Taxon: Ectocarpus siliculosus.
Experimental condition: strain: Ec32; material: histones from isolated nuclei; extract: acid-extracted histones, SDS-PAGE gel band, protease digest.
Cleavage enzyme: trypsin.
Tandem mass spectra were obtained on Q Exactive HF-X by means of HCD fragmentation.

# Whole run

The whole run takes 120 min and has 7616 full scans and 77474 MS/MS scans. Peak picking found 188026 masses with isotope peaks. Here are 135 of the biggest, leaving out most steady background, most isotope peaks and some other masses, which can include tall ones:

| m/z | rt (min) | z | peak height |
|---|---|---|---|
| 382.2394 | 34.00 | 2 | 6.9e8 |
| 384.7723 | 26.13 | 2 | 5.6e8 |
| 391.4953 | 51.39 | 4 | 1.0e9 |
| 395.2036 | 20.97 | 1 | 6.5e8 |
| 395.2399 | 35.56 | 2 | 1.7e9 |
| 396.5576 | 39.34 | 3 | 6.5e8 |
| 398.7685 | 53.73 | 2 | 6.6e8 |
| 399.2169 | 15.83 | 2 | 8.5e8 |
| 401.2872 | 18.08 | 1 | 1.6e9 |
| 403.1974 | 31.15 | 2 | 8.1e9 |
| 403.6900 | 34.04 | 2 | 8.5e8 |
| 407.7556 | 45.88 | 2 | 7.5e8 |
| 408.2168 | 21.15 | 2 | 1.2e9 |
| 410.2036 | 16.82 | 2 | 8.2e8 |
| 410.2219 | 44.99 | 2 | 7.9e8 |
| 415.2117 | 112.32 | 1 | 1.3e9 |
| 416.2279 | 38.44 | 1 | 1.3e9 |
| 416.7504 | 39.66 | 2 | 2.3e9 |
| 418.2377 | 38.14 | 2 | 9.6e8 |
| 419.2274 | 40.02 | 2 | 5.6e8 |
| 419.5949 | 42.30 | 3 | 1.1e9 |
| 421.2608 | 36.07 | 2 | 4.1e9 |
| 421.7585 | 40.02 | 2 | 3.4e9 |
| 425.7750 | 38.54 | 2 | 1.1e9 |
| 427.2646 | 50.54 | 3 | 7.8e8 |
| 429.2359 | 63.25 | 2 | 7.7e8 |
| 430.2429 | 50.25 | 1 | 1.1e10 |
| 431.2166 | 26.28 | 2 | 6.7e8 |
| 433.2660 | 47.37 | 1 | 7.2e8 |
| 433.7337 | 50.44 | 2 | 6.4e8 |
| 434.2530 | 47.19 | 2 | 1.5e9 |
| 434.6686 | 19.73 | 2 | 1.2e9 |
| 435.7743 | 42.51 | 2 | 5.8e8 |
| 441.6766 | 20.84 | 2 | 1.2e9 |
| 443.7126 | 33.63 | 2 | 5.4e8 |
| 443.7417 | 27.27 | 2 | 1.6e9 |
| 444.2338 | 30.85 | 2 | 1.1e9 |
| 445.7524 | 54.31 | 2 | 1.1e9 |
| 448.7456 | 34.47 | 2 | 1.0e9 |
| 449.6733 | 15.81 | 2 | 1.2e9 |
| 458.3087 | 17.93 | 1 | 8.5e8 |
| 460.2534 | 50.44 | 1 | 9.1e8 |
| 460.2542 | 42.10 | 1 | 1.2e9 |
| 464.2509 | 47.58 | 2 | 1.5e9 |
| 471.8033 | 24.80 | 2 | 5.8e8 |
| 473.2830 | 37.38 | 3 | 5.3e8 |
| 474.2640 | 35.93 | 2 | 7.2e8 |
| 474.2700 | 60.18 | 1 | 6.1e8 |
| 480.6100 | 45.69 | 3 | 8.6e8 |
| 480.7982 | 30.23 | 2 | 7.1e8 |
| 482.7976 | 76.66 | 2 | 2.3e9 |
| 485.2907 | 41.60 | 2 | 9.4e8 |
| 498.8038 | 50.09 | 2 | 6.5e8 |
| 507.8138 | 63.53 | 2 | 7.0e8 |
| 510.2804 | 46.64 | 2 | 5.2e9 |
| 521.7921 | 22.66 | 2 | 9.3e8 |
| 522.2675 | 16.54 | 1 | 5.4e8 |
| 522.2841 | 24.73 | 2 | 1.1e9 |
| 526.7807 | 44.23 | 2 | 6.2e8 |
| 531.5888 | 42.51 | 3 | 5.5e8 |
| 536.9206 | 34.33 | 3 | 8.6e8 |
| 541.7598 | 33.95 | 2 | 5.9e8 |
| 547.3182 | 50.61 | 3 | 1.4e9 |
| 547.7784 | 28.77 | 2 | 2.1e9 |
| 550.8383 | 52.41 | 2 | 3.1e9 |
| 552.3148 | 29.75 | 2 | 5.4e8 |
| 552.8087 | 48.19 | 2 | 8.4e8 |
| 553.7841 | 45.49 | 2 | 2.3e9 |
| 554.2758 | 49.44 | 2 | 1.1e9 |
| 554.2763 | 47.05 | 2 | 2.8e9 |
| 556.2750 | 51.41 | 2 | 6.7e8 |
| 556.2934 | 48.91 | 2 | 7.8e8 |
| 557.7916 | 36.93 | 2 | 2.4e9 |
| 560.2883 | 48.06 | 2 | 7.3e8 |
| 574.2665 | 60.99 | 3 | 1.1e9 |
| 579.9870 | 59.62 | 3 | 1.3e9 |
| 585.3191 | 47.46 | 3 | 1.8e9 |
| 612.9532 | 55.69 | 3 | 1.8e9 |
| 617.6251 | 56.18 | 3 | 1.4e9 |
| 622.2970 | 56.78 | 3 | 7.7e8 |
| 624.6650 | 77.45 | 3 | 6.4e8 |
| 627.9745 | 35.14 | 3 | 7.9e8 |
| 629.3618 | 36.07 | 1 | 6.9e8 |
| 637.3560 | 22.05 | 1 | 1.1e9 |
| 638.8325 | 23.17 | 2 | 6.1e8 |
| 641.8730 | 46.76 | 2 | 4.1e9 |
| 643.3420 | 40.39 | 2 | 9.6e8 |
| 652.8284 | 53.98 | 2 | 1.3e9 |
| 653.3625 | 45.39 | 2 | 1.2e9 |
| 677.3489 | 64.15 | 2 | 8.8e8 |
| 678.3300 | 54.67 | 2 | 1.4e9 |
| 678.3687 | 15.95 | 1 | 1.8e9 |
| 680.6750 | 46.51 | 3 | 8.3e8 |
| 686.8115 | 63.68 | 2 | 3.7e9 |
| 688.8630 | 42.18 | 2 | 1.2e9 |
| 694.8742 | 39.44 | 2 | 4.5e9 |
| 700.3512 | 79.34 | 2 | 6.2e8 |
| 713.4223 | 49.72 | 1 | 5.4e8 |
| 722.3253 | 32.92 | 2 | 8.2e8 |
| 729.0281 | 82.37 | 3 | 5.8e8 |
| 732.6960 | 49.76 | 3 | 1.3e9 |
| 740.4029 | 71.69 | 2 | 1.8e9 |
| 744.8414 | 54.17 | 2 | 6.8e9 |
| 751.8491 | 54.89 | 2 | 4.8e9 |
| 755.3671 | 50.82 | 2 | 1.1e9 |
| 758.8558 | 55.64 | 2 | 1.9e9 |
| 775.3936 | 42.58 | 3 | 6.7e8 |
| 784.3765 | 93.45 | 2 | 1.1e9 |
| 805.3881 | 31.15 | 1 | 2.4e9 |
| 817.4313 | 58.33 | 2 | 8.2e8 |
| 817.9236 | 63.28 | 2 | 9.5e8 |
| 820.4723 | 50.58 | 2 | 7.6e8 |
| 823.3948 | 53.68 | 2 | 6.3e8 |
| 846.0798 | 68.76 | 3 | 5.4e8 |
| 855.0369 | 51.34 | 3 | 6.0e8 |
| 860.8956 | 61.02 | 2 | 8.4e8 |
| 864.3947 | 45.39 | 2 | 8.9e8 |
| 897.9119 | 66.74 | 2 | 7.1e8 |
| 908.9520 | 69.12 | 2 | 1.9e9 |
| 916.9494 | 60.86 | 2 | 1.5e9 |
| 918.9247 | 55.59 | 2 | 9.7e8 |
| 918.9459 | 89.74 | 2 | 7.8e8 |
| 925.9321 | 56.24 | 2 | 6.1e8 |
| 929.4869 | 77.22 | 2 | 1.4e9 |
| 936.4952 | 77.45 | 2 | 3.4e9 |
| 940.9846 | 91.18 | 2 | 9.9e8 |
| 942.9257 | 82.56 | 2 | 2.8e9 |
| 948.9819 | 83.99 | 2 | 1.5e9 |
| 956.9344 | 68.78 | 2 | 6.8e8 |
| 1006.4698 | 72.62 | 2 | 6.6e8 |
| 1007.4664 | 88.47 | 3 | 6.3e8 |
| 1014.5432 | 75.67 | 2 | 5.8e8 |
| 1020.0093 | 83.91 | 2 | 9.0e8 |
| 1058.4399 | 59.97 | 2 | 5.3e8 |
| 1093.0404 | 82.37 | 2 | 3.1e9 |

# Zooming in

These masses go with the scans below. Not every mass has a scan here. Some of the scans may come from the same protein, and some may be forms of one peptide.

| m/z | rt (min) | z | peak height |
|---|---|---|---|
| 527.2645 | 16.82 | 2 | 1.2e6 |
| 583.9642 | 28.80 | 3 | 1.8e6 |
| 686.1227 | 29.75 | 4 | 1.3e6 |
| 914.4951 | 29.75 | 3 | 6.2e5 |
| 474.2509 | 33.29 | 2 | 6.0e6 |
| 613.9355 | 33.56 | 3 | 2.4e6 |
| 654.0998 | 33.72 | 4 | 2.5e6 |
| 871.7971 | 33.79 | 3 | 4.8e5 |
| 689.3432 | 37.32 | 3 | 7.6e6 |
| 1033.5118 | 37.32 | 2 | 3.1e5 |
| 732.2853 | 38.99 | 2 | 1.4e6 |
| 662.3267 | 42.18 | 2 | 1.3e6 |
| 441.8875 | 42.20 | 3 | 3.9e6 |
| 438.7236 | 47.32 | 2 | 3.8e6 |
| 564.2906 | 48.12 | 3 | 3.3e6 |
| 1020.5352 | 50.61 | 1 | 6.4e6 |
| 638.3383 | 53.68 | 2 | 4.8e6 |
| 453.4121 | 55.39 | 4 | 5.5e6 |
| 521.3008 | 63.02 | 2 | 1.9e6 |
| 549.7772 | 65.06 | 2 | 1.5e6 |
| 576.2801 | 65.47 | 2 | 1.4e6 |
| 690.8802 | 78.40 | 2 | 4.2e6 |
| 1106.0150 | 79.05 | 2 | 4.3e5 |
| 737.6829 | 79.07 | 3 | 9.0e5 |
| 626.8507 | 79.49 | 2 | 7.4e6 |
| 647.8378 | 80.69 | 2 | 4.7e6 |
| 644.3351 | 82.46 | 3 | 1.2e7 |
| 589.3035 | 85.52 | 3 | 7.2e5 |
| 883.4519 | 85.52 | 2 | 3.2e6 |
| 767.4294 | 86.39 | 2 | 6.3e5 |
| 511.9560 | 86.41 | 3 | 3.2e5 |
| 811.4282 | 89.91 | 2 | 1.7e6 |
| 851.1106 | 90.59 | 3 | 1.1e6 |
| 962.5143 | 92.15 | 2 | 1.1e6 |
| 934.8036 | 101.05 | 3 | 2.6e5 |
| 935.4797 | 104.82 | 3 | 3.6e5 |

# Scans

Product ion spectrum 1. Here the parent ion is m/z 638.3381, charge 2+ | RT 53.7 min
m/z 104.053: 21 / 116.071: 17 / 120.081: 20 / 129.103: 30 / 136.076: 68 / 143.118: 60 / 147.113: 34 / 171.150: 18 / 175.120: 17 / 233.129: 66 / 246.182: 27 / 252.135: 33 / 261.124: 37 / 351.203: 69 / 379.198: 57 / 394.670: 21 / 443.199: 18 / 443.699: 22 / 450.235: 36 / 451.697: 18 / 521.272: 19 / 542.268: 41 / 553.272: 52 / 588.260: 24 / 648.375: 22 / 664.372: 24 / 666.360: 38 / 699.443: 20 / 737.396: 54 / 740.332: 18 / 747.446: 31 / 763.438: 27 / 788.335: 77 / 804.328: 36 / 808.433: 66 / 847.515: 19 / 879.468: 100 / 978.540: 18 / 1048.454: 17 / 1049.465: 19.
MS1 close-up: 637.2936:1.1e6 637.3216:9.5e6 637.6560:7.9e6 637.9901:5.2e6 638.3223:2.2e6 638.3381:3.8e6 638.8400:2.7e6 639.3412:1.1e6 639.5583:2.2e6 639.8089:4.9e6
Interpretation: EPAVAAAIGYTGR (almost certain, 99%)
Peak assignments:
ion	m/z
y9	879.468
imm Y	136.076
y8	808.433
b4-H2O	379.198
y7	737.396
y5	553.272
y6	666.360
b5-H2O	450.235
b6-H2O	521.272
y10	978.540
y1	175.120
Likely also present: RPSSNMDPYVVTGM[+15.9949]IVK [z=3] - y1 147.113, y2 246.182, b5 542.268, y6 664.372, y7 763.438, b7 788.335, b9 1048.454

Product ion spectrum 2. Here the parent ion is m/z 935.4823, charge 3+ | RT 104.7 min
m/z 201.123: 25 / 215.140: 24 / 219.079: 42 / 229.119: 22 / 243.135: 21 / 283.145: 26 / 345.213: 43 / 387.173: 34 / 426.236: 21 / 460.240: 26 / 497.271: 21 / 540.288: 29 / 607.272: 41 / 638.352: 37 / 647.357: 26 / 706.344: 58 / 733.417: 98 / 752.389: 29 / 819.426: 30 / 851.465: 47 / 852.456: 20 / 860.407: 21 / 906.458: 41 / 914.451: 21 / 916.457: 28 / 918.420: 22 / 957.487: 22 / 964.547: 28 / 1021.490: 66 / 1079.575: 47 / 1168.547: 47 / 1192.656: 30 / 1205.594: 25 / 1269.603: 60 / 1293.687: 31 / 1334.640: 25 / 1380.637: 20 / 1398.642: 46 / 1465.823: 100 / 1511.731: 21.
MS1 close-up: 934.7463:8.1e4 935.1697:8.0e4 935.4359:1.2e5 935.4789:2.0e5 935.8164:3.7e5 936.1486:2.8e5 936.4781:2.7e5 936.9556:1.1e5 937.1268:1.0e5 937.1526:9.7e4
Interpretation: KPAEAPSAVLDLTLETFDSIVM[+15.9949]DPTK (almost certain, 99%)
Peak assignments:
ion	m/z
y9	1021.490
y11	1269.603
y6	706.344
b9	851.465
y10	1168.547
b11	1079.575
y12	1398.642
y3	345.213
y8	906.458
y5	607.272
b13-H2O++	638.352
b13	1293.687
b12	1192.656
y7	819.426
b8	752.389
b11++	540.288
b10	964.547
y4	460.240
b13++	647.357
y12-CH4SO	1334.640
int. SI	201.123
int. LT	215.140
int. LD	229.119
y9-CH4SO	957.487
b4	426.236
b5	497.271
y13	1511.731
int. LE	243.135
y12-H2O	1380.637

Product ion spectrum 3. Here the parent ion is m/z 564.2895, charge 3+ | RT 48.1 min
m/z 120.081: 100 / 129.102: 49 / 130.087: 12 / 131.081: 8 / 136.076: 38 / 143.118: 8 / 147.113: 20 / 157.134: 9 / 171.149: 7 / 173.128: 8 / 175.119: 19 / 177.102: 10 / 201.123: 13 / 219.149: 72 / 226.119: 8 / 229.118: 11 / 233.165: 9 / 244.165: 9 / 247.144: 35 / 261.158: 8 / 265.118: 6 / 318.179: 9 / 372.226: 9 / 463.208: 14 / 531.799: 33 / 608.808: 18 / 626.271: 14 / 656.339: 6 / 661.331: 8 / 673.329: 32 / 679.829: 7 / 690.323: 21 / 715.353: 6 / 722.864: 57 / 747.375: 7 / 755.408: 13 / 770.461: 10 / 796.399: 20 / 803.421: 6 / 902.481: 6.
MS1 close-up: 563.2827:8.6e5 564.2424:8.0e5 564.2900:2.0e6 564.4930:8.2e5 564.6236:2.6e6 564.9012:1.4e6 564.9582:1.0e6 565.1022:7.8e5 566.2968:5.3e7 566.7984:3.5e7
Interpretation: VFVEAALRDPTC[+71.0371]GNK (more likely than not, 70%); else anything else (less likely, 30%)
Peak assignments:
ion	m/z
imm F	120.081
a2	219.149
y13++	722.864
y1-H2O	129.102
b2	247.144
y12++	673.329
y6	690.323
y1	147.113
y14++	796.399
y11++	608.808
int. VE-CO	201.123
y1-NH3	130.087
int. VE	229.118
y3	318.179
y2	261.158
y2++	131.081

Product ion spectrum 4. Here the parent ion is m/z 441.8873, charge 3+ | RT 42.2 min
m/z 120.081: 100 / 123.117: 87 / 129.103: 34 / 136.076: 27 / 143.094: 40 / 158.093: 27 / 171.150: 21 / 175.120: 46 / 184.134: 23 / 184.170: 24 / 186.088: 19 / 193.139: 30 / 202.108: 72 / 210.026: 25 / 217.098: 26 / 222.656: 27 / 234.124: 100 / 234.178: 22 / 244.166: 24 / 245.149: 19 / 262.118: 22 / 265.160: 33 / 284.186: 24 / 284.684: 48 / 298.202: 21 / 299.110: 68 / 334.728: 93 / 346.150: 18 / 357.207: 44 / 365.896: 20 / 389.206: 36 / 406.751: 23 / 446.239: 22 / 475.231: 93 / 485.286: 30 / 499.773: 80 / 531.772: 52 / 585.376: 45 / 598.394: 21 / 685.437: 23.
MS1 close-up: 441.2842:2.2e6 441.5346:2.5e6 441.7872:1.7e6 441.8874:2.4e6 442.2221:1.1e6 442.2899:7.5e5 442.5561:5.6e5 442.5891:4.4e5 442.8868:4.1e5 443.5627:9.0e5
Interpretation: NFIGDAM[+15.9949]DIRR (almost certain, 99%)
Peak assignments:
ion	m/z
imm F	120.081
a2	234.124
y8++	475.231
y9-CH4SO++	499.773
y9++	531.772
y1	175.120
y6-CH4SO++	357.207
y6++	389.206
y1-NH3	158.093
y3++	222.656
b2	262.118

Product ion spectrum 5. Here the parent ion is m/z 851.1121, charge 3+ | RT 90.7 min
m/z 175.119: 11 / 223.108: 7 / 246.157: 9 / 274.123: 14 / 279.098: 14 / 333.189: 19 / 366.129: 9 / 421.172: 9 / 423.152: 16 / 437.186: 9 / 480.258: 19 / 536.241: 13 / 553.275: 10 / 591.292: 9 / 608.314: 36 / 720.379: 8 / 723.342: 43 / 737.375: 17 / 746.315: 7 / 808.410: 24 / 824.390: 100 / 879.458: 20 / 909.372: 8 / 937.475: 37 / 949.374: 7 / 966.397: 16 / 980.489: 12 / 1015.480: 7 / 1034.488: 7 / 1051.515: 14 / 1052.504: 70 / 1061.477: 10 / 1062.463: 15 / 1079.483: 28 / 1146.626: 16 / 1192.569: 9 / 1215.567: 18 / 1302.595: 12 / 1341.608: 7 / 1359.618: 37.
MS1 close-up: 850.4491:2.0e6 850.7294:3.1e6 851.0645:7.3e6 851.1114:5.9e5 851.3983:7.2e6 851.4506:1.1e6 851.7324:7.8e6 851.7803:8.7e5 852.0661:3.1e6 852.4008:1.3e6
Interpretation: TGFDIDFPAIAKEPAVAAAIGYTGR (highly likely, 90%)
Peak assignments:
ion	m/z
y3	333.189
y12	1146.626
y5-NH3	536.241
y1	175.119
y5	553.275
b4	421.172

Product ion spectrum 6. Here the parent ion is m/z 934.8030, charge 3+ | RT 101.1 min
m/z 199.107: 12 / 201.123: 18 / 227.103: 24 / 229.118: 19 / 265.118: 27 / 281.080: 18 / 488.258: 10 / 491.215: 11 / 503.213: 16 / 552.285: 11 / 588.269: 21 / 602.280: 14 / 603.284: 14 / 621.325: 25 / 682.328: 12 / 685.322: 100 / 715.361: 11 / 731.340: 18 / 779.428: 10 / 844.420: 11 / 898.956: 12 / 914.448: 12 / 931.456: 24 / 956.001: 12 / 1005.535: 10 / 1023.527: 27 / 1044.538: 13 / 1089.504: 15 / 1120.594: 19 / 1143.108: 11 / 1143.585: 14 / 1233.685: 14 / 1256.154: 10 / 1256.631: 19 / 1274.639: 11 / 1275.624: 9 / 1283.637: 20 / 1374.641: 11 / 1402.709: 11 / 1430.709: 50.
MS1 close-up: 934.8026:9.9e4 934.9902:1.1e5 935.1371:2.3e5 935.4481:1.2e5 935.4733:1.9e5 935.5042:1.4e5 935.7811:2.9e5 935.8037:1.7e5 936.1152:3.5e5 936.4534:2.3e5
Interpretation: VAATVGQGGDTLVEMVTELSLQDGAAGGR (highly likely, 90%)
Peak assignments:
ion	m/z
y10	931.456
y13-H2O	1256.631
y8	731.340
y7	603.284
y11	1044.538
y9	844.420
y13	1274.639
y6	488.258

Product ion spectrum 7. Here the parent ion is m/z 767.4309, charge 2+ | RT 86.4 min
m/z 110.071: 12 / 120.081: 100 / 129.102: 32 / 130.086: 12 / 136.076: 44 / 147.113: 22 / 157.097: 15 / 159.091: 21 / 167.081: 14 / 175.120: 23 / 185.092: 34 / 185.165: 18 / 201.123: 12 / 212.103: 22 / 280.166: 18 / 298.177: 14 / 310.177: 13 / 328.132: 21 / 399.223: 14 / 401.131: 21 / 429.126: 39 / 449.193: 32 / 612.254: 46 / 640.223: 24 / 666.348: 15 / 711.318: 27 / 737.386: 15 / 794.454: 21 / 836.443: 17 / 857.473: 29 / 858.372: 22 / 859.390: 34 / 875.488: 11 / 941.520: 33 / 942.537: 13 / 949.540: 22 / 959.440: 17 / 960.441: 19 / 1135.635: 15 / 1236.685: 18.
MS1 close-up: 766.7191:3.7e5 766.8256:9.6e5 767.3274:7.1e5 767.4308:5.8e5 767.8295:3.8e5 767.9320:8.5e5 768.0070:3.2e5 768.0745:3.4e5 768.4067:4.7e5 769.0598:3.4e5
Interpretation: PSITSVIVAGLADYK (almost certain, 99%)
Peak assignments:
ion	m/z
imm Y	136.076
b2	185.092
y1-H2O	129.102
y1	147.113
y9	949.540
y12	1236.685
b3-H2O	280.166
y8	836.443
y11	1135.635
y7	737.386
y6	666.348
a2	157.097
b2-H2O	167.081
b4	399.223
b3	298.177
y2	310.177
y1-NH3	130.086

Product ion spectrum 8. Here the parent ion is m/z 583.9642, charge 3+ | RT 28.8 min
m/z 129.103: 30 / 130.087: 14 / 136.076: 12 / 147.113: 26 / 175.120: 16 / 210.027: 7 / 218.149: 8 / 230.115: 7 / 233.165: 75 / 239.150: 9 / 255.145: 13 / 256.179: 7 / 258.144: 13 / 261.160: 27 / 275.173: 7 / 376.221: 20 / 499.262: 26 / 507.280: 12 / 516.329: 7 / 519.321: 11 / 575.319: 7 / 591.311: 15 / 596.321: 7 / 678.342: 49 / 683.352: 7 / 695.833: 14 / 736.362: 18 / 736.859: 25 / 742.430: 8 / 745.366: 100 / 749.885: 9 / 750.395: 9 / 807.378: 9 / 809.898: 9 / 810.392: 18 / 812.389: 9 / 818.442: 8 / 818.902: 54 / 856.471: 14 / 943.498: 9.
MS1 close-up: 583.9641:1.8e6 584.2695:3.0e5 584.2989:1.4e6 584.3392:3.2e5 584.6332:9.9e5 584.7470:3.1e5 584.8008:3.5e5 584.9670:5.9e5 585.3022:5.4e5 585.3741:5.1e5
Interpretation: LFVRPENSESSQTQK (almost certain, 99%)
Peak assignments:
ion	m/z
y13++	745.366
a2	233.165
y14++	818.902
y6	678.342
y1-H2O	129.103
b2	261.160
y1	147.113
y13-NH3++	736.859
y3	376.221
y13-H2O++	736.362
y14-NH3++	810.392
y5	591.311
y1-NH3	130.087
b7	856.471
y12++	695.833
y2-NH3	258.144
y7	807.378
y14-H2O++	809.898
b8	943.498
b6	742.430
b4	516.329
y2	275.173
int. QT	230.115
int. VR	256.179

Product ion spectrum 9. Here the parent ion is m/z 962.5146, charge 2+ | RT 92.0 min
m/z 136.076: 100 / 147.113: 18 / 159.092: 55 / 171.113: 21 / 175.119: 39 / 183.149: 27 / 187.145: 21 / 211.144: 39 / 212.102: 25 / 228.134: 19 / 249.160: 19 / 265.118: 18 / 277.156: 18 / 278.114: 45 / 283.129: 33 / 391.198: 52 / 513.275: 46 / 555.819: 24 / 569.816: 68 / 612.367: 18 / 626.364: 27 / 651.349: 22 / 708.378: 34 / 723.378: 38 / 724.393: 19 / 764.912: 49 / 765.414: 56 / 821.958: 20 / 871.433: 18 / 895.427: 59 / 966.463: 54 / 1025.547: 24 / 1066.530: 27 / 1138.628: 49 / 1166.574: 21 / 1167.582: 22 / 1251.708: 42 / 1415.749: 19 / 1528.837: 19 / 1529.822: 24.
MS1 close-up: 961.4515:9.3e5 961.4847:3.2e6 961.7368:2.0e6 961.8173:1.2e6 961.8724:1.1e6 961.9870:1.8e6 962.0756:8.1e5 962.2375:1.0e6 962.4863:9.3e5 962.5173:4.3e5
Interpretation: IPLSTVYHNLIYNLYT (highly likely, 90%)
Peak assignments:
ion	m/z
imm Y	136.076
b10++	569.816
b13++ isotope	765.414
int. IYN	391.198
b10	1138.628
b13++	764.912
b9++	513.275
int. YN	278.114
b11	1251.708
b2	211.144
y2	283.129
b11++	626.364
a2	183.149
b9	1025.547
int. NL	228.134
int. IY-CO	249.160
int. IY	277.156
y2-H2O	265.118

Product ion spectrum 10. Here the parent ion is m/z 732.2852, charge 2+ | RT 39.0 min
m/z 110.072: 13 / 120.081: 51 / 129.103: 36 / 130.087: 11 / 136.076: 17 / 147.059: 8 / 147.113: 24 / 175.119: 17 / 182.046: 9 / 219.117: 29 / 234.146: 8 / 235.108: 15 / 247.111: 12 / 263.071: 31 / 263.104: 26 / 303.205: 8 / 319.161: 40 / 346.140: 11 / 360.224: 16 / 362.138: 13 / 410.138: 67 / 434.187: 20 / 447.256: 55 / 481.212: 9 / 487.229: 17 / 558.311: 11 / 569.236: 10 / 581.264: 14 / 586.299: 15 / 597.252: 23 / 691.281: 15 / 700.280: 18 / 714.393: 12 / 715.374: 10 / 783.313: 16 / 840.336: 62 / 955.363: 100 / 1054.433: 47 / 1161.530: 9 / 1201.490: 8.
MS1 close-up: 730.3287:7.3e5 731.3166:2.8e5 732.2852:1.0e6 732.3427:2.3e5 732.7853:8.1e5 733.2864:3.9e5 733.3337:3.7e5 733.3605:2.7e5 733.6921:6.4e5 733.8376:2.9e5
Interpretation: FDM[+15.9949]VDGGEYDGDK (almost certain, 99%)
Peak assignments:
ion	m/z
y9	955.363
b3	410.138
y8	840.336
imm F	120.081
y10	1054.433
y3	319.161
y1-H2O	129.103
int. DM[+15.9949]	263.071
int. M[+15.9949]V-CO	219.117
b2	263.104
y1	147.113
y5	597.252
y4	434.187
imm Y	136.076
y7	783.313
a2	235.108
int. DM[+15.9949]V	362.138
int. M[+15.9949]V	247.111
y1-NH3	130.087
b3-CH4SO	346.140

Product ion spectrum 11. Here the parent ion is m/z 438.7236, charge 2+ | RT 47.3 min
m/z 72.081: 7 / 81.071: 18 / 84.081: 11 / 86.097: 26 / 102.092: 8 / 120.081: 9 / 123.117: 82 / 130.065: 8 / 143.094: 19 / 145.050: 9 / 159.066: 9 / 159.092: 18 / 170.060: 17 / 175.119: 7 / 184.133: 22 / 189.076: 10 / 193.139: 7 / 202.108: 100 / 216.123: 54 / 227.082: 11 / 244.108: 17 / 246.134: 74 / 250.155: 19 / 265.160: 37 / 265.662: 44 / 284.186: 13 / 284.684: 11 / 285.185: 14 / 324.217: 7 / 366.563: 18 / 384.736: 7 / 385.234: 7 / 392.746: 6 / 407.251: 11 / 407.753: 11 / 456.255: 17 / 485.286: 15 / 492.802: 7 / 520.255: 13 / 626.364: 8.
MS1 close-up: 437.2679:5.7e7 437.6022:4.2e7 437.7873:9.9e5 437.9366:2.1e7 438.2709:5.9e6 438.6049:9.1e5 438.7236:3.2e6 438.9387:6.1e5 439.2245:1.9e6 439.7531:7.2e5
Interpretation: WGLPTM[+15.9949]R (about even, 55%); else anything else (about even, 45%)
Peak assignments:
ion	m/z
imm L/I	86.097
imm W	159.092
y4-CH4SO	456.255
b2	244.108
y4	520.255
y6-CH4SO	626.364
y1	175.119

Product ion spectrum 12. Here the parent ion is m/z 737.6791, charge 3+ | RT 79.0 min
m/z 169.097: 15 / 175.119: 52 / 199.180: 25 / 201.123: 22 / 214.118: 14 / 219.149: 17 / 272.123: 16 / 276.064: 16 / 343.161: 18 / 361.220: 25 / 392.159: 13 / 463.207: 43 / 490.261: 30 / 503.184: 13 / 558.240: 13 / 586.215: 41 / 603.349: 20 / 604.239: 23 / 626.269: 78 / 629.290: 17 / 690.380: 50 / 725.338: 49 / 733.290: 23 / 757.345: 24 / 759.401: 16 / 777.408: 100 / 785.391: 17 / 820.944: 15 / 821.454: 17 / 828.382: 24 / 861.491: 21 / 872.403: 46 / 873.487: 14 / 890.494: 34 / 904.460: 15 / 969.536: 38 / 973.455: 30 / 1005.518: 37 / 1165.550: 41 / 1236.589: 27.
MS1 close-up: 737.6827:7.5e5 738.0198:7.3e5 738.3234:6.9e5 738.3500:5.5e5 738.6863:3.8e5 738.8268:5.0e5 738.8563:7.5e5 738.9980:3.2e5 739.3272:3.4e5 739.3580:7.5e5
Interpretation: AAAEASGAAGAFAC[+57.0215]DLSSLESVR (highly likely, 90%)
Peak assignments:
ion	m/z
y7	777.408
y1	175.119
y6	690.380
y10	1165.550
y9	1005.518
y8	890.494
y4	490.261
y11	1236.589
y3	361.220
b10	757.345
b11	828.382
int. LS	201.123
y5	603.349
b4	343.161
b8	629.290
int. C[+57.0215]D	276.064
y7-H2O	759.401
int. AAE	272.123
b3	214.118

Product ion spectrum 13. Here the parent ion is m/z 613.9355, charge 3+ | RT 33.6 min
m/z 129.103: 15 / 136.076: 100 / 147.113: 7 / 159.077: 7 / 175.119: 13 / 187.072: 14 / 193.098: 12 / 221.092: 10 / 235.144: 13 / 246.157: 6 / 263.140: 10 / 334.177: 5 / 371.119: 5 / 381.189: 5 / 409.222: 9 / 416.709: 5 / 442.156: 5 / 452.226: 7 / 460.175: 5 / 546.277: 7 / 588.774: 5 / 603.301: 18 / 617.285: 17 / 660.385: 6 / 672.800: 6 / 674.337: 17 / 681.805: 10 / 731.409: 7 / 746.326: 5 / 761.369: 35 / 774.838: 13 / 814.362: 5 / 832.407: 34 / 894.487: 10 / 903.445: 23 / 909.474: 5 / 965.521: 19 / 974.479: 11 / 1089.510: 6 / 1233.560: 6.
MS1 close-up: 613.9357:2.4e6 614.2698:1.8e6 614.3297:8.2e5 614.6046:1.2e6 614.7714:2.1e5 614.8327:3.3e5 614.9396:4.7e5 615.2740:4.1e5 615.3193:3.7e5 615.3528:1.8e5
Interpretation: AGYGEEGSDAAASAGHYAR (almost certain, 99%)
Peak assignments:
ion	m/z
imm Y	136.076
y7	761.369
y8	832.407
y9	903.445
y5	603.301
y13++	617.285
y6	674.337
int. GE	187.072
y16++	774.838
y1	175.119
int. GY-CO	193.098
y10	974.479
int. GY	221.092
y14++	681.805
y3	409.222
int. AS	159.077
y9++	452.226
y4	546.277
y2	246.157
y14-H2O++	672.800
y11	1089.510
y13	1233.560
y15++	746.326
y8++	416.709
y7++	381.189
y12++	588.774

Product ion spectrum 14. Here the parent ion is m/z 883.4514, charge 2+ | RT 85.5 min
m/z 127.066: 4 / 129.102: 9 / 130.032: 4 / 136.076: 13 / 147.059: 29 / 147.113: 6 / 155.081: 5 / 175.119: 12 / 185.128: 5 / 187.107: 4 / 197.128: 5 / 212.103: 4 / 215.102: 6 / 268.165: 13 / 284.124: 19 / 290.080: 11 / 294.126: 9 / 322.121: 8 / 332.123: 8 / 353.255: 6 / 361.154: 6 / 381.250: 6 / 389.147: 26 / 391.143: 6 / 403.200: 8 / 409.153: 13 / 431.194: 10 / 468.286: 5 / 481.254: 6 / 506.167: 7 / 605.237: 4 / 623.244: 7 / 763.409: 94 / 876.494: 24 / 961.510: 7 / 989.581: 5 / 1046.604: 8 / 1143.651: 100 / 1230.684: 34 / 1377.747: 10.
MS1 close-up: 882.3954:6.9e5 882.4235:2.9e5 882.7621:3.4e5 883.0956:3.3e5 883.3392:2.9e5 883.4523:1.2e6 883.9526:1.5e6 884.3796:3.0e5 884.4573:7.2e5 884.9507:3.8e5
Interpretation: VDC[+71.0371]FSPGLIPSSGLFR (highly likely, 90%)
Peak assignments:
ion	m/z
y11	1143.651
y7	763.409
y12	1230.684
b3	389.147
y8	876.494
int. C[+71.0371]FS	409.153
int. PGL	268.165
y1	175.119
int. DC[+71.0371]	290.080
y13	1377.747
int. C[+71.0371]F-CO	294.126
int. C[+71.0371]F	322.121
y10	1046.604
b5	623.244
b2	215.102
a3	361.154
int. C[+71.0371]FS-H2O	391.143
int. PGLI	381.250
int. PG	155.081
y9	989.581
b5-H2O	605.237
a2	187.107

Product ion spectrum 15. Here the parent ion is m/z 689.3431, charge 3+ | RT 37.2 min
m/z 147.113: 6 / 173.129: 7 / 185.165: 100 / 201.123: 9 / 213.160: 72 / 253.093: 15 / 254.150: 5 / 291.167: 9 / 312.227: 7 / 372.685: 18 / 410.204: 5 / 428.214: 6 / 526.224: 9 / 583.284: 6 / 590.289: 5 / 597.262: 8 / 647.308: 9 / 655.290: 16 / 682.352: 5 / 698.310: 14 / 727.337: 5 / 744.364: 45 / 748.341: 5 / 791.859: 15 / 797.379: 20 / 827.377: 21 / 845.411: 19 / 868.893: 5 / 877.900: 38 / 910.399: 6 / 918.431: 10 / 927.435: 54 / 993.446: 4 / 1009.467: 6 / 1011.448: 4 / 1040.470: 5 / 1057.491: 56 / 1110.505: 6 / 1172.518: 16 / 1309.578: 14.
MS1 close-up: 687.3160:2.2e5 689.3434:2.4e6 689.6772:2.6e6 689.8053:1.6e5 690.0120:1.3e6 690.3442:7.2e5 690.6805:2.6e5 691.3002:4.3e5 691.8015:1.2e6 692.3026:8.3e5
Interpretation: LVVTASSVHDPDTPGGNQGSK (almost certain, 99%)
Peak assignments:
ion	m/z
a2	185.165
b2	213.160
y11	1057.491
y19++	927.435
y8	744.364
y18++	877.900
y17++	827.377
y9	845.411
y8++	372.685
y13++	655.290
y12	1172.518
y16++	791.859
int. HD	253.093
y13	1309.578
y19-H2O++	918.431
y3	291.167
int. VT	201.123
y7	647.308
b3	312.227
int. VT-CO	173.129
y1	147.113
y18-H2O++	868.893
y15++	748.341
y6	590.289
y11-NH3	1040.470
y8-NH3	727.337

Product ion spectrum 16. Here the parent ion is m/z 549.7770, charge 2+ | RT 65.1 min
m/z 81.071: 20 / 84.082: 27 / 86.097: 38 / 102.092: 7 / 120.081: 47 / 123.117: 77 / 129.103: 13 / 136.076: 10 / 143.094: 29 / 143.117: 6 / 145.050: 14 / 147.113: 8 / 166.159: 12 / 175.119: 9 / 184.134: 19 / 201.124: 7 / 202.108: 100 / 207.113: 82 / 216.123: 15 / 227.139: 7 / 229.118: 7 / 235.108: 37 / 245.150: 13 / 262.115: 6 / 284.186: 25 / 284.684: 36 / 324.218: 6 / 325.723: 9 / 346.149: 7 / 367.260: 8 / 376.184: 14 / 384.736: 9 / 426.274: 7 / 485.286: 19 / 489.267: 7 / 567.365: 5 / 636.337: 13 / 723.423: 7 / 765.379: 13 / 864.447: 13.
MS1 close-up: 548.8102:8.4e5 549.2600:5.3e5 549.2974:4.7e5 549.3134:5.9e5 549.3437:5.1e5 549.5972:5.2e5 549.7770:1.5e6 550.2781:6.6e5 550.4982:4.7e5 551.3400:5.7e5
Interpretation: SFVEFLNDK (almost certain, 99%)
Peak assignments:
ion	m/z
a2	207.113
imm F	120.081
imm L/I	86.097
b2	235.108
imm K-NH3	84.082
y3	376.184
y5	636.337
y1-H2O	129.103
y7	864.447
y6	765.379
y1	147.113
y4	489.267

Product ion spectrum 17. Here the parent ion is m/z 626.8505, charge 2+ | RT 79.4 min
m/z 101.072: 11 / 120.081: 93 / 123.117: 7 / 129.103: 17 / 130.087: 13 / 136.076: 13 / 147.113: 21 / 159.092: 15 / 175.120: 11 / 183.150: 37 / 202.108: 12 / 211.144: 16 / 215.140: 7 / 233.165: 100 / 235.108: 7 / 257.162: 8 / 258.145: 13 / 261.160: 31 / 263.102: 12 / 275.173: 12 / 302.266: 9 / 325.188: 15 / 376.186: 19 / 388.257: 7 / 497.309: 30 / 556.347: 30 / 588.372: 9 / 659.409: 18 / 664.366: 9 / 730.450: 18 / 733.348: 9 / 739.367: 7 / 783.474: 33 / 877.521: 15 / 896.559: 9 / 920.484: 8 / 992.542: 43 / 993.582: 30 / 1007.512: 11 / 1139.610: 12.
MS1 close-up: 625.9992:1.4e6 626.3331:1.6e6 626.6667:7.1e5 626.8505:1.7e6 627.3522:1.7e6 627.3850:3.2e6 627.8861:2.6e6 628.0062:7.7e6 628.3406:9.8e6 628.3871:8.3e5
Interpretation: IFDFAATNLIK (almost certain, 99%)
Peak assignments:
ion	m/z
a2	233.165
imm F	120.081
y9	992.542
b2	261.160
y1	147.113
b3	376.186
y7	730.450
y6	659.409
y1-H2O	129.103
y8	877.521
y1-NH3	130.087
y10	1139.610
int. FD	263.102
y5	588.372
int. FD-CO	235.108
Likely also present: LTDNIAGALSGAQEFIQK [z=3] - b2 215.140, y2 275.173, y3 388.257, y5 664.366, y8 920.484, y9 1007.512

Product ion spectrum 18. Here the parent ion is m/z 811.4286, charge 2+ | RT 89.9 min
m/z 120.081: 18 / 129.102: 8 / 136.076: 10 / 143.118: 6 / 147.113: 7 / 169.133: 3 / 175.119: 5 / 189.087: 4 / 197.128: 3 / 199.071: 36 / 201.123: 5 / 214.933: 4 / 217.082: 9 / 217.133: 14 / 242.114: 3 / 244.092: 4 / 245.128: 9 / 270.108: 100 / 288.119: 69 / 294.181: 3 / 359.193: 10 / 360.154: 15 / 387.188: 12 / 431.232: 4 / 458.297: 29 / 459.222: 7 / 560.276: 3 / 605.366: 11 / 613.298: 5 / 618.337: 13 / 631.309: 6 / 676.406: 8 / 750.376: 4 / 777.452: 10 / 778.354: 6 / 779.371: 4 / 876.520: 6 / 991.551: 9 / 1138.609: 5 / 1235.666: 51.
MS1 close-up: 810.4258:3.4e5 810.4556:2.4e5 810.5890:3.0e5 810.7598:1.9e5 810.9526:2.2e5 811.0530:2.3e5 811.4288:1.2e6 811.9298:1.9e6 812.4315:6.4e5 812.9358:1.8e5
Interpretation: DTAVPFDVTAFPTIK (almost certain, 99%)
Peak assignments:
ion	m/z
b3-H2O	270.108
b3	288.119
y11	1235.666
b2-H2O	199.071
y4	458.297
imm F	120.081
int. PFD	360.154
int. PF-CO	217.133
y11++	618.337
b4	387.188
y5	605.366
a4	359.193
y7	777.452
b2	217.082
y9	991.551
int. PF	245.128
y6	676.406
y1-H2O	129.102
int. VPFD	459.222
y1	147.113
b6	631.309
y8	876.520
int. VT	201.123
b6-H2O	613.298
y10	1138.609
a2	189.087
int. VP	197.128
int. VP-CO	169.133

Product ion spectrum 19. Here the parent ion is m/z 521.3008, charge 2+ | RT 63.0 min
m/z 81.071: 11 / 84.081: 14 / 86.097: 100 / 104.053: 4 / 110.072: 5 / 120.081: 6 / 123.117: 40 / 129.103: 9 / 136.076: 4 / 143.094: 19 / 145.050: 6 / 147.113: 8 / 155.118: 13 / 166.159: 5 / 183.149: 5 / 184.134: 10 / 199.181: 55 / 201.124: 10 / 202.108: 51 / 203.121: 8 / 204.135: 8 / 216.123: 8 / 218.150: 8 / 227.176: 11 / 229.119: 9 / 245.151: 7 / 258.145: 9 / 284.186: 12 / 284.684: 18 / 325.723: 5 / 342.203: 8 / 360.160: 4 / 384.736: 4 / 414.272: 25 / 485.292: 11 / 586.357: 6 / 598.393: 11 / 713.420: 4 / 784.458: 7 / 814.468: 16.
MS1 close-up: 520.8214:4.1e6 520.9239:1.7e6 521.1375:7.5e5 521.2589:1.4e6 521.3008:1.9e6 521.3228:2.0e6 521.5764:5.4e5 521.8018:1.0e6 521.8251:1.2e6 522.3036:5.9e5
Interpretation: SGLADPLAGLK (highly likely, 90%)
Peak assignments:
ion	m/z
imm L/I	86.097
imm K-NH3	84.081
y6	598.393
b3	258.145
y1-H2O	129.103
y1	147.113
y8	784.458
y7	713.420
Likely also present: IIDLTAPIGK [z=2] - y2 204.135, b2 227.176, b3 342.203, y4 414.272, y6 586.357, y8 814.468

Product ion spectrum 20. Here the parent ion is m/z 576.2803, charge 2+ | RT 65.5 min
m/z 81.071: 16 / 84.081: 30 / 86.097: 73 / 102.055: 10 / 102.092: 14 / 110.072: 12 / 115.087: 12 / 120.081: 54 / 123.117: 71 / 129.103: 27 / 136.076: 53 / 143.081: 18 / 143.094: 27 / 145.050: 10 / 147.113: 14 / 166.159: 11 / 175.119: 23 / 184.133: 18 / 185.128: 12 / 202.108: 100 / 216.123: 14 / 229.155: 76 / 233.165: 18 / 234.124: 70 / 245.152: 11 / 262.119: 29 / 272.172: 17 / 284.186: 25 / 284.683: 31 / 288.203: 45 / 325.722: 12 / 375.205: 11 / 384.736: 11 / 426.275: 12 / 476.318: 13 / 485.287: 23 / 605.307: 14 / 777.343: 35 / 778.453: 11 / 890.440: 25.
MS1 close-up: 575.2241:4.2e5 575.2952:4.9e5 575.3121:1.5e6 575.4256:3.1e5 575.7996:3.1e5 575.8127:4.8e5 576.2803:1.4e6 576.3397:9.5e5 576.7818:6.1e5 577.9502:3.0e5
Interpretation: NFIGDAMDIR (almost certain, 99%)
Peak assignments:
ion	m/z
imm L/I	86.097
a2	234.124
imm F	120.081
y2	288.203
b2	262.119
y8	890.440
y1	175.119
y5	605.307
b3	375.205

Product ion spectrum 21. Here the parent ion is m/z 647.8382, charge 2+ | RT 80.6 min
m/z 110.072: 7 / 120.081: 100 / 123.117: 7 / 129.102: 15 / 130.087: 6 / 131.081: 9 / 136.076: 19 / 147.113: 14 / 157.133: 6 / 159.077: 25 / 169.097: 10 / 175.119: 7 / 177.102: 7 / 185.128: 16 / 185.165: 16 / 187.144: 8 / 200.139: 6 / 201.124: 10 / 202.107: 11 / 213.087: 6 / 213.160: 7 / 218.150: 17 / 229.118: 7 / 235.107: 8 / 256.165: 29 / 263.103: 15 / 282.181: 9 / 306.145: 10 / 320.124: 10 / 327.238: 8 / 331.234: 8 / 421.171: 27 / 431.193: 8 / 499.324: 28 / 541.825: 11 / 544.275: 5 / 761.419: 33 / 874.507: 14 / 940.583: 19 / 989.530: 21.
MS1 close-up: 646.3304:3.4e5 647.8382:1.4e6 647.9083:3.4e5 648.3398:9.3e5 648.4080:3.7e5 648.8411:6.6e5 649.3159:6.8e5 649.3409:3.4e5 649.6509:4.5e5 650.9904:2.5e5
Interpretation: TGFDIDFPAIAK (almost certain, 99%)
Peak assignments:
ion	m/z
imm F	120.081
y7	761.419
int. AIA	256.165
y5	499.324
b4	421.171
b2	159.077
y9	989.530
y2	218.150
int. AI	185.128
int. FD	263.103
y1-H2O	129.102
y1	147.113
y8	874.507
y2-NH3	201.124
b3	306.145
int. PA	169.097
int. GFD	320.124
int. PAI	282.181
a2	131.081
int. FD-CO	235.107
y3	331.234
int. DFPA	431.193
int. DI	229.118
y2-H2O	200.139
y1-NH3	130.087
int. AI-CO	157.133

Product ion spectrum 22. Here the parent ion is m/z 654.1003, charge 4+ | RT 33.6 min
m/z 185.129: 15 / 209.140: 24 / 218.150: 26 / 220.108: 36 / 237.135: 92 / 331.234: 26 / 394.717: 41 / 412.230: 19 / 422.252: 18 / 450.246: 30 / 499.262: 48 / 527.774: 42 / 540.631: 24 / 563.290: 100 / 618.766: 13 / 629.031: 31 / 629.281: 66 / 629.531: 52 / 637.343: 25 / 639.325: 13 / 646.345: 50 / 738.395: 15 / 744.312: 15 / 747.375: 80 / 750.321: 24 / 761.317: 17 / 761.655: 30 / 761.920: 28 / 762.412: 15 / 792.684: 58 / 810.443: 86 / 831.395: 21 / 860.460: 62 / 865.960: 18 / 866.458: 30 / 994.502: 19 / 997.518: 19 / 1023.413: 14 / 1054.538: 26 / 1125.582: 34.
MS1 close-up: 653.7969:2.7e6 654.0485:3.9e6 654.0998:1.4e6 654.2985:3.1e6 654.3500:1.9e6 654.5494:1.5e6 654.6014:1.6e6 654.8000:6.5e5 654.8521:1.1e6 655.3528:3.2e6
Interpretation: RPASPQTQQPPLTTRPPPTSDAAAK (highly likely, 90%)
Peak assignments:
ion	m/z
b2-NH3	237.135
y16++	810.443
b8	866.458
y15++	761.920
y2	218.150
b6	637.343
y16+++	540.631
b4	412.230
b9	994.502
y17-NH3++	865.960
b7	738.395

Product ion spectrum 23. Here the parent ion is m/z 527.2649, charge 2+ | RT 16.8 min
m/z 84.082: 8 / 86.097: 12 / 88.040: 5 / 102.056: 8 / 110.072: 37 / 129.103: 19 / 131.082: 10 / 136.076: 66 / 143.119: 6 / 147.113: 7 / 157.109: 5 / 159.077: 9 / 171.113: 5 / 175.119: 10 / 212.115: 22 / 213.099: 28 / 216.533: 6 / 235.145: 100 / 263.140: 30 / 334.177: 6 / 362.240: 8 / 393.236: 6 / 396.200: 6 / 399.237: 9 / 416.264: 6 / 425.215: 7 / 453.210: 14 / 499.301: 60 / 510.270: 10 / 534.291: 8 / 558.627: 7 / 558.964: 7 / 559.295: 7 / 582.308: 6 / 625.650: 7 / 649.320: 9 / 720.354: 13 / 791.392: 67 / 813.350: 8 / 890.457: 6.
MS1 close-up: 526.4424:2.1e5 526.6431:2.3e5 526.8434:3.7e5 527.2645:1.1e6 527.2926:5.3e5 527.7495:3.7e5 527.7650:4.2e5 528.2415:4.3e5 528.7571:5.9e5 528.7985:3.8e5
Interpretation: YVAADGDSKK (almost certain, 99%)
Peak assignments:
ion	m/z
a2	235.145
y8	791.392
imm Y	136.076
b2	263.140
y1-H2O	129.103
y7	720.354
y6	649.320
y5	534.291
imm K-NH3	84.082
y3	362.240
y1	147.113
y9	890.457
y8++	396.200
int. VA-CO	143.119
b3	334.177
int. VA	171.113
imm D	88.040

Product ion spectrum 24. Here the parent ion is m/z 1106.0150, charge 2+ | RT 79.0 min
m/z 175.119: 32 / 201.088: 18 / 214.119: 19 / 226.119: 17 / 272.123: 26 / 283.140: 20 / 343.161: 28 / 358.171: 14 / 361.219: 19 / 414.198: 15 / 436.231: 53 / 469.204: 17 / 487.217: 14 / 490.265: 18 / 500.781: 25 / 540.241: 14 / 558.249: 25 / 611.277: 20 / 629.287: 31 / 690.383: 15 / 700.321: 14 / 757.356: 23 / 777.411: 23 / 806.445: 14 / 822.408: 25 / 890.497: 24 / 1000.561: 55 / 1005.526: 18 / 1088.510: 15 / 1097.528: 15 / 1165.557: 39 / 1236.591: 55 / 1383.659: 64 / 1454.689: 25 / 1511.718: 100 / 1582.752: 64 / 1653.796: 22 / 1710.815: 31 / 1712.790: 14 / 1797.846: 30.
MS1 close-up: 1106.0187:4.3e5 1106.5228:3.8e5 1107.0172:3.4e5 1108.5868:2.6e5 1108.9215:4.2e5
The same neutral mass as scan 12, in a different charge state and at about the same time. Shared peaks include that scan's y3, y4, y6, y7, y8, y9, y10 and y11.
Interpretation: AAAEASGAAGAFAC[+57.0215]DLSSLESVR (highly likely, 90%)
Peak assignments:
ion	m/z
y14	1511.718
y12	1383.659
y15	1582.752
y11	1236.591
y10	1165.557
y1	175.119
b8	629.287
y17	1710.815
y18	1797.846
b4	343.161
int. AAE	272.123
b7	558.249
y13	1454.689
y8	890.497
y7	777.411
b10	757.356
y16	1653.796
b8-H2O	611.277
b3	214.119
y3	361.219
int. AE	201.088
y9	1005.526
y4	490.265
b5	414.198
y6	690.383
b7-H2O	540.241
b9	700.321

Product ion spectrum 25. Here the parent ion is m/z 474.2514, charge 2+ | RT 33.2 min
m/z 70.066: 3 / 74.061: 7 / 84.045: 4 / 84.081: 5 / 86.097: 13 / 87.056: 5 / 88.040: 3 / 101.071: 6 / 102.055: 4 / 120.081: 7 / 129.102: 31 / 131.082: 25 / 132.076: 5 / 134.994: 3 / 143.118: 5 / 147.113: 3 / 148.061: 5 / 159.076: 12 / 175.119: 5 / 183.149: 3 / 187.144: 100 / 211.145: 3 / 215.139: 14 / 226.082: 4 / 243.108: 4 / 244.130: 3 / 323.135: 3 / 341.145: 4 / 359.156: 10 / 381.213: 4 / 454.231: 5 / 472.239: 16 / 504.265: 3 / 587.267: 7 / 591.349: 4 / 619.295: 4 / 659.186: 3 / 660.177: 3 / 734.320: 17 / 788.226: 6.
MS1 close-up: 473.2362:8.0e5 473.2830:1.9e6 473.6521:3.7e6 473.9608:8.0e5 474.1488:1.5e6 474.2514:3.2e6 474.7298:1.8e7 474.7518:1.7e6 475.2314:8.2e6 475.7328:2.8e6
Interpretation: NQNPIFSK (highly likely, 90%)
Peak assignments:
ion	m/z
y1-H2O	129.102
imm L/I	86.097
imm F	120.081
imm Q	101.071
imm K-NH3	84.081
a1	87.056
y5	591.349
b2	243.108
y3	381.213
b2-NH3	226.082
imm Q-NH3	84.045
y1	147.113
imm P	70.066

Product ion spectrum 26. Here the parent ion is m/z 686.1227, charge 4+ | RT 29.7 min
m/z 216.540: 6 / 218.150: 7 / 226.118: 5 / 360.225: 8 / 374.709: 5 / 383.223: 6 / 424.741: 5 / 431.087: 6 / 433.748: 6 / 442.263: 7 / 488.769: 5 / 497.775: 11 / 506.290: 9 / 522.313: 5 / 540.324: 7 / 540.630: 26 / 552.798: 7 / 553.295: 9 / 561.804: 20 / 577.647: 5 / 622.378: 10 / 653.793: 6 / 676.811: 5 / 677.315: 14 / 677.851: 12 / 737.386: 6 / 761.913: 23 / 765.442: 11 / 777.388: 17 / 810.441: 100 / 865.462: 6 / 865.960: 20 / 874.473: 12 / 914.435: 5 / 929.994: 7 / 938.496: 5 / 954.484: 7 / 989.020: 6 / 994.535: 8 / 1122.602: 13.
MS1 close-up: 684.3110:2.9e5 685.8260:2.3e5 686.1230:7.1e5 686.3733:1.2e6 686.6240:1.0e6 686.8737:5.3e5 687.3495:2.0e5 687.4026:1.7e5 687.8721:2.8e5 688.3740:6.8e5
Relative to scan 22, this peptide measures about 128.09 Da heavier. Shared peaks include that scan's y2, y15++, y16++ and y16+++. Moved by the same mass: scan 22's b4 to 540.324 (b5 here), b6 to 765.442 (b7 here), b8 to 994.535 (b9 here), b9 to 1122.602 (b10 here).
Interpretation: KRPASPQTQQPPLTTRPPPTSDAAAK (highly likely, 90%)
Peak assignments:
ion	m/z
y16++	810.441
y16+++	540.630
y15++	761.913
y17-NH3++	865.960
b10++	561.804
b10	1122.602
y17++	874.473
b9++	497.775
b7	765.442
b10-NH3++	553.295
y4	360.225
b9	994.535
y10	954.484
y2	218.150
b5	540.324
y18-NH3++	929.994
b10-H2O++	552.798
y17-H2O++	865.462
y19++	989.020
b8++	433.748
b7++	383.223
b7-NH3++	374.709
b9-H2O++	488.769
int. PQ	226.118
b5-H2O	522.313
b8-H2O++	424.741
y18++	938.496

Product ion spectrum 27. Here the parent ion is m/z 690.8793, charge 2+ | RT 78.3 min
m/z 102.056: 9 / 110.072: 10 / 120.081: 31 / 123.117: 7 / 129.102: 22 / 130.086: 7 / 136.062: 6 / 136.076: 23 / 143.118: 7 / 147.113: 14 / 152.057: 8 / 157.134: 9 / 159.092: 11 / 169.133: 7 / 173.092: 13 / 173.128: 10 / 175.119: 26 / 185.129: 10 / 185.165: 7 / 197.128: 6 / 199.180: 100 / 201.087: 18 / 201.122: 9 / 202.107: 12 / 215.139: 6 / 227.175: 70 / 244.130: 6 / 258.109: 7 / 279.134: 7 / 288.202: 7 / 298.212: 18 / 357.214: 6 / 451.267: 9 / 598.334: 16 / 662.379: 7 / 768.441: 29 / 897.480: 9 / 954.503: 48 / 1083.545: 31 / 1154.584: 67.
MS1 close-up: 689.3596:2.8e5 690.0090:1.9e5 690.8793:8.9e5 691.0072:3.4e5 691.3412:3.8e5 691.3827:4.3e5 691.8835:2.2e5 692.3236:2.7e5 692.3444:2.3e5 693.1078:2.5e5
Interpretation: LLAEGEGLFYLR (almost certain, 99%)
Peak assignments:
ion	m/z
a2	199.180
b2	227.175
y10	1154.584
y8	954.503
imm F	120.081
y9	1083.545
y6	768.441
y1	175.119
imm Y	136.076
b3	298.212
int. AE	201.087
y4	598.334
int. AE-CO	173.092
int. LA	185.129
y3	451.267
int. LA-CO	157.134
y7	897.480
imm E	102.056
int. AEG	258.109
y2	288.202

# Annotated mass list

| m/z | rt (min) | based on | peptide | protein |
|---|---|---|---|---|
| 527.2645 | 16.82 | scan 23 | YVAADGDSKK | protochlorophyllide reductase (D7FVG7) |
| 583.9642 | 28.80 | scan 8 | LFVRPENSESSQTQK | ftrB |
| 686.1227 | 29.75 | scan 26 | KRPASPQTQQPPLTTRPPPTSDAAAK | Acyl-coenzyme A thioesterase THEM4 (D8LMS8) |
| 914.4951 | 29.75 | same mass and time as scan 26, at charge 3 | KRPASPQTQQPPLTTRPPPTSDAAAK | Acyl-coenzyme A thioesterase THEM4 (D8LMS8) |
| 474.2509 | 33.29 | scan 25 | NQNPIFSK | protochlorophyllide reductase (D7FVG7) |
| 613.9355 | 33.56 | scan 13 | AGYGEEGSDAAASAGHYAR | Pdi1 |
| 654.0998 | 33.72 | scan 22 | RPASPQTQQPPLTTRPPPTSDAAAK | Acyl-coenzyme A thioesterase THEM4 (D8LMS8) |
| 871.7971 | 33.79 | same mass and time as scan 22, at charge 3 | RPASPQTQQPPLTTRPPPTSDAAAK | Acyl-coenzyme A thioesterase THEM4 (D8LMS8) |
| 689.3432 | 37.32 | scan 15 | LVVTASSVHDPDTPGGNQGSK | protochlorophyllide reductase (D7FVG7) |
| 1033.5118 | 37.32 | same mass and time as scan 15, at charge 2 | LVVTASSVHDPDTPGGNQGSK | protochlorophyllide reductase (D7FVG7) |
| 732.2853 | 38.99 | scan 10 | FDM[+15.9949]VDGGEYDGDK | protochlorophyllide reductase (D7FVG7) |
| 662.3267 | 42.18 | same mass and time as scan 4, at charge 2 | NFIGDAM[+15.9949]DIRR | Acyl-coenzyme A thioesterase THEM4 (D8LMS8) |
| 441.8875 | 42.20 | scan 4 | NFIGDAM[+15.9949]DIRR | Acyl-coenzyme A thioesterase THEM4 (D8LMS8) |
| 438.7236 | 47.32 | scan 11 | WGLPTM[+15.9949]R (uncertain) | Acyl-coenzyme A thioesterase THEM4 (D8LMS8), if the peptide is right |
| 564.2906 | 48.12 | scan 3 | VFVEAALRDPTC[+71.0371]GNK (uncertain) | Acyl-coenzyme A thioesterase THEM4 (D8LMS8), if the peptide is right |
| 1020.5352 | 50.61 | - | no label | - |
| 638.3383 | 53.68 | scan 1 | EPAVAAAIGYTGR | Acyl-coenzyme A thioesterase THEM4 (D8LMS8) |
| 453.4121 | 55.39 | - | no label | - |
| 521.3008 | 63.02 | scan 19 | SGLADPLAGLK | Pdi1 |
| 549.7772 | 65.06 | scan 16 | SFVEFLNDK | Pdi1 |
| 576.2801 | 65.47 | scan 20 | NFIGDAMDIR | Acyl-coenzyme A thioesterase THEM4 (D8LMS8) |
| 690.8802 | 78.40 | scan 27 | LLAEGEGLFYLR | Acyl-coenzyme A thioesterase THEM4 (D8LMS8) |
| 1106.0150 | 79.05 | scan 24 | AAAEASGAAGAFAC[+57.0215]DLSSLESVR | protochlorophyllide reductase (D7FVG7) |
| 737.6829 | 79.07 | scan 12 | AAAEASGAAGAFAC[+57.0215]DLSSLESVR | protochlorophyllide reductase (D7FVG7) |
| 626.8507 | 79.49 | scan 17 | IFDFAATNLIK | protochlorophyllide reductase (D7FVG7) |
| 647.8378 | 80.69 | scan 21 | TGFDIDFPAIAK | Acyl-coenzyme A thioesterase THEM4 (D8LMS8) |
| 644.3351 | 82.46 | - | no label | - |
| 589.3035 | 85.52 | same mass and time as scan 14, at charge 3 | VDC[+71.0371]FSPGLIPSSGLFR | protochlorophyllide reductase (D7FVG7) |
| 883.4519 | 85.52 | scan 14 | VDC[+71.0371]FSPGLIPSSGLFR | protochlorophyllide reductase (D7FVG7) |
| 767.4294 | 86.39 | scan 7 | PSITSVIVAGLADYK | ftrB |
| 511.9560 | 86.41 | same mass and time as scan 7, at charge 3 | PSITSVIVAGLADYK | ftrB |
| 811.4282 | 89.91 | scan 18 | DTAVPFDVTAFPTIK | Pdi1 |
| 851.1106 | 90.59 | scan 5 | TGFDIDFPAIAKEPAVAAAIGYTGR | Acyl-coenzyme A thioesterase THEM4 (D8LMS8) |
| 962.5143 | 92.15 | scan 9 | IPLSTVYHNLIYNLYT | ftrB |
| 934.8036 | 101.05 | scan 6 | VAATVGQGGDTLVEMVTELSLQDGAAGGR | protochlorophyllide reductase (D7FVG7) |
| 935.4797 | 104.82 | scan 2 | KPAEAPSAVLDLTLETFDSIVM[+15.9949]DPTK | Pdi1 |

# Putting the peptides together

- Scans 1, 4, 5, 20, 21, 22, 26 and 27: 8 peptides of Acyl-coenzyme A thioesterase THEM4 (Esi_0041_0043, D8LMS8). These scans cover residues 83-118 and 220-257 of its 342 residues. Scans 3 and 11 may belong here too.
- Scans 2, 13, 16, 18 and 19: 5 peptides of protein disulfide-isomerase (Pdi1, D8LR34). These scans cover residues 87-101, 139-164, 244-252, 281-291 and 301-319 of its 391 residues.
- Scans 6, 10, 12, 14, 15, 17, 23, 24 and 25: 8 peptides of protochlorophyllide reductase (Esi_0290_0015, D7FVG7). These scans cover residues 76-98, 165-185, 197-219 and 248-311 of its 358 residues.
- Scans 7, 8 and 9: 3 peptides of ferredoxin:thioredoxin reductase (ftrB, D1J7D0). These scans cover residues 43-57 and 99-129 of its 129 residues.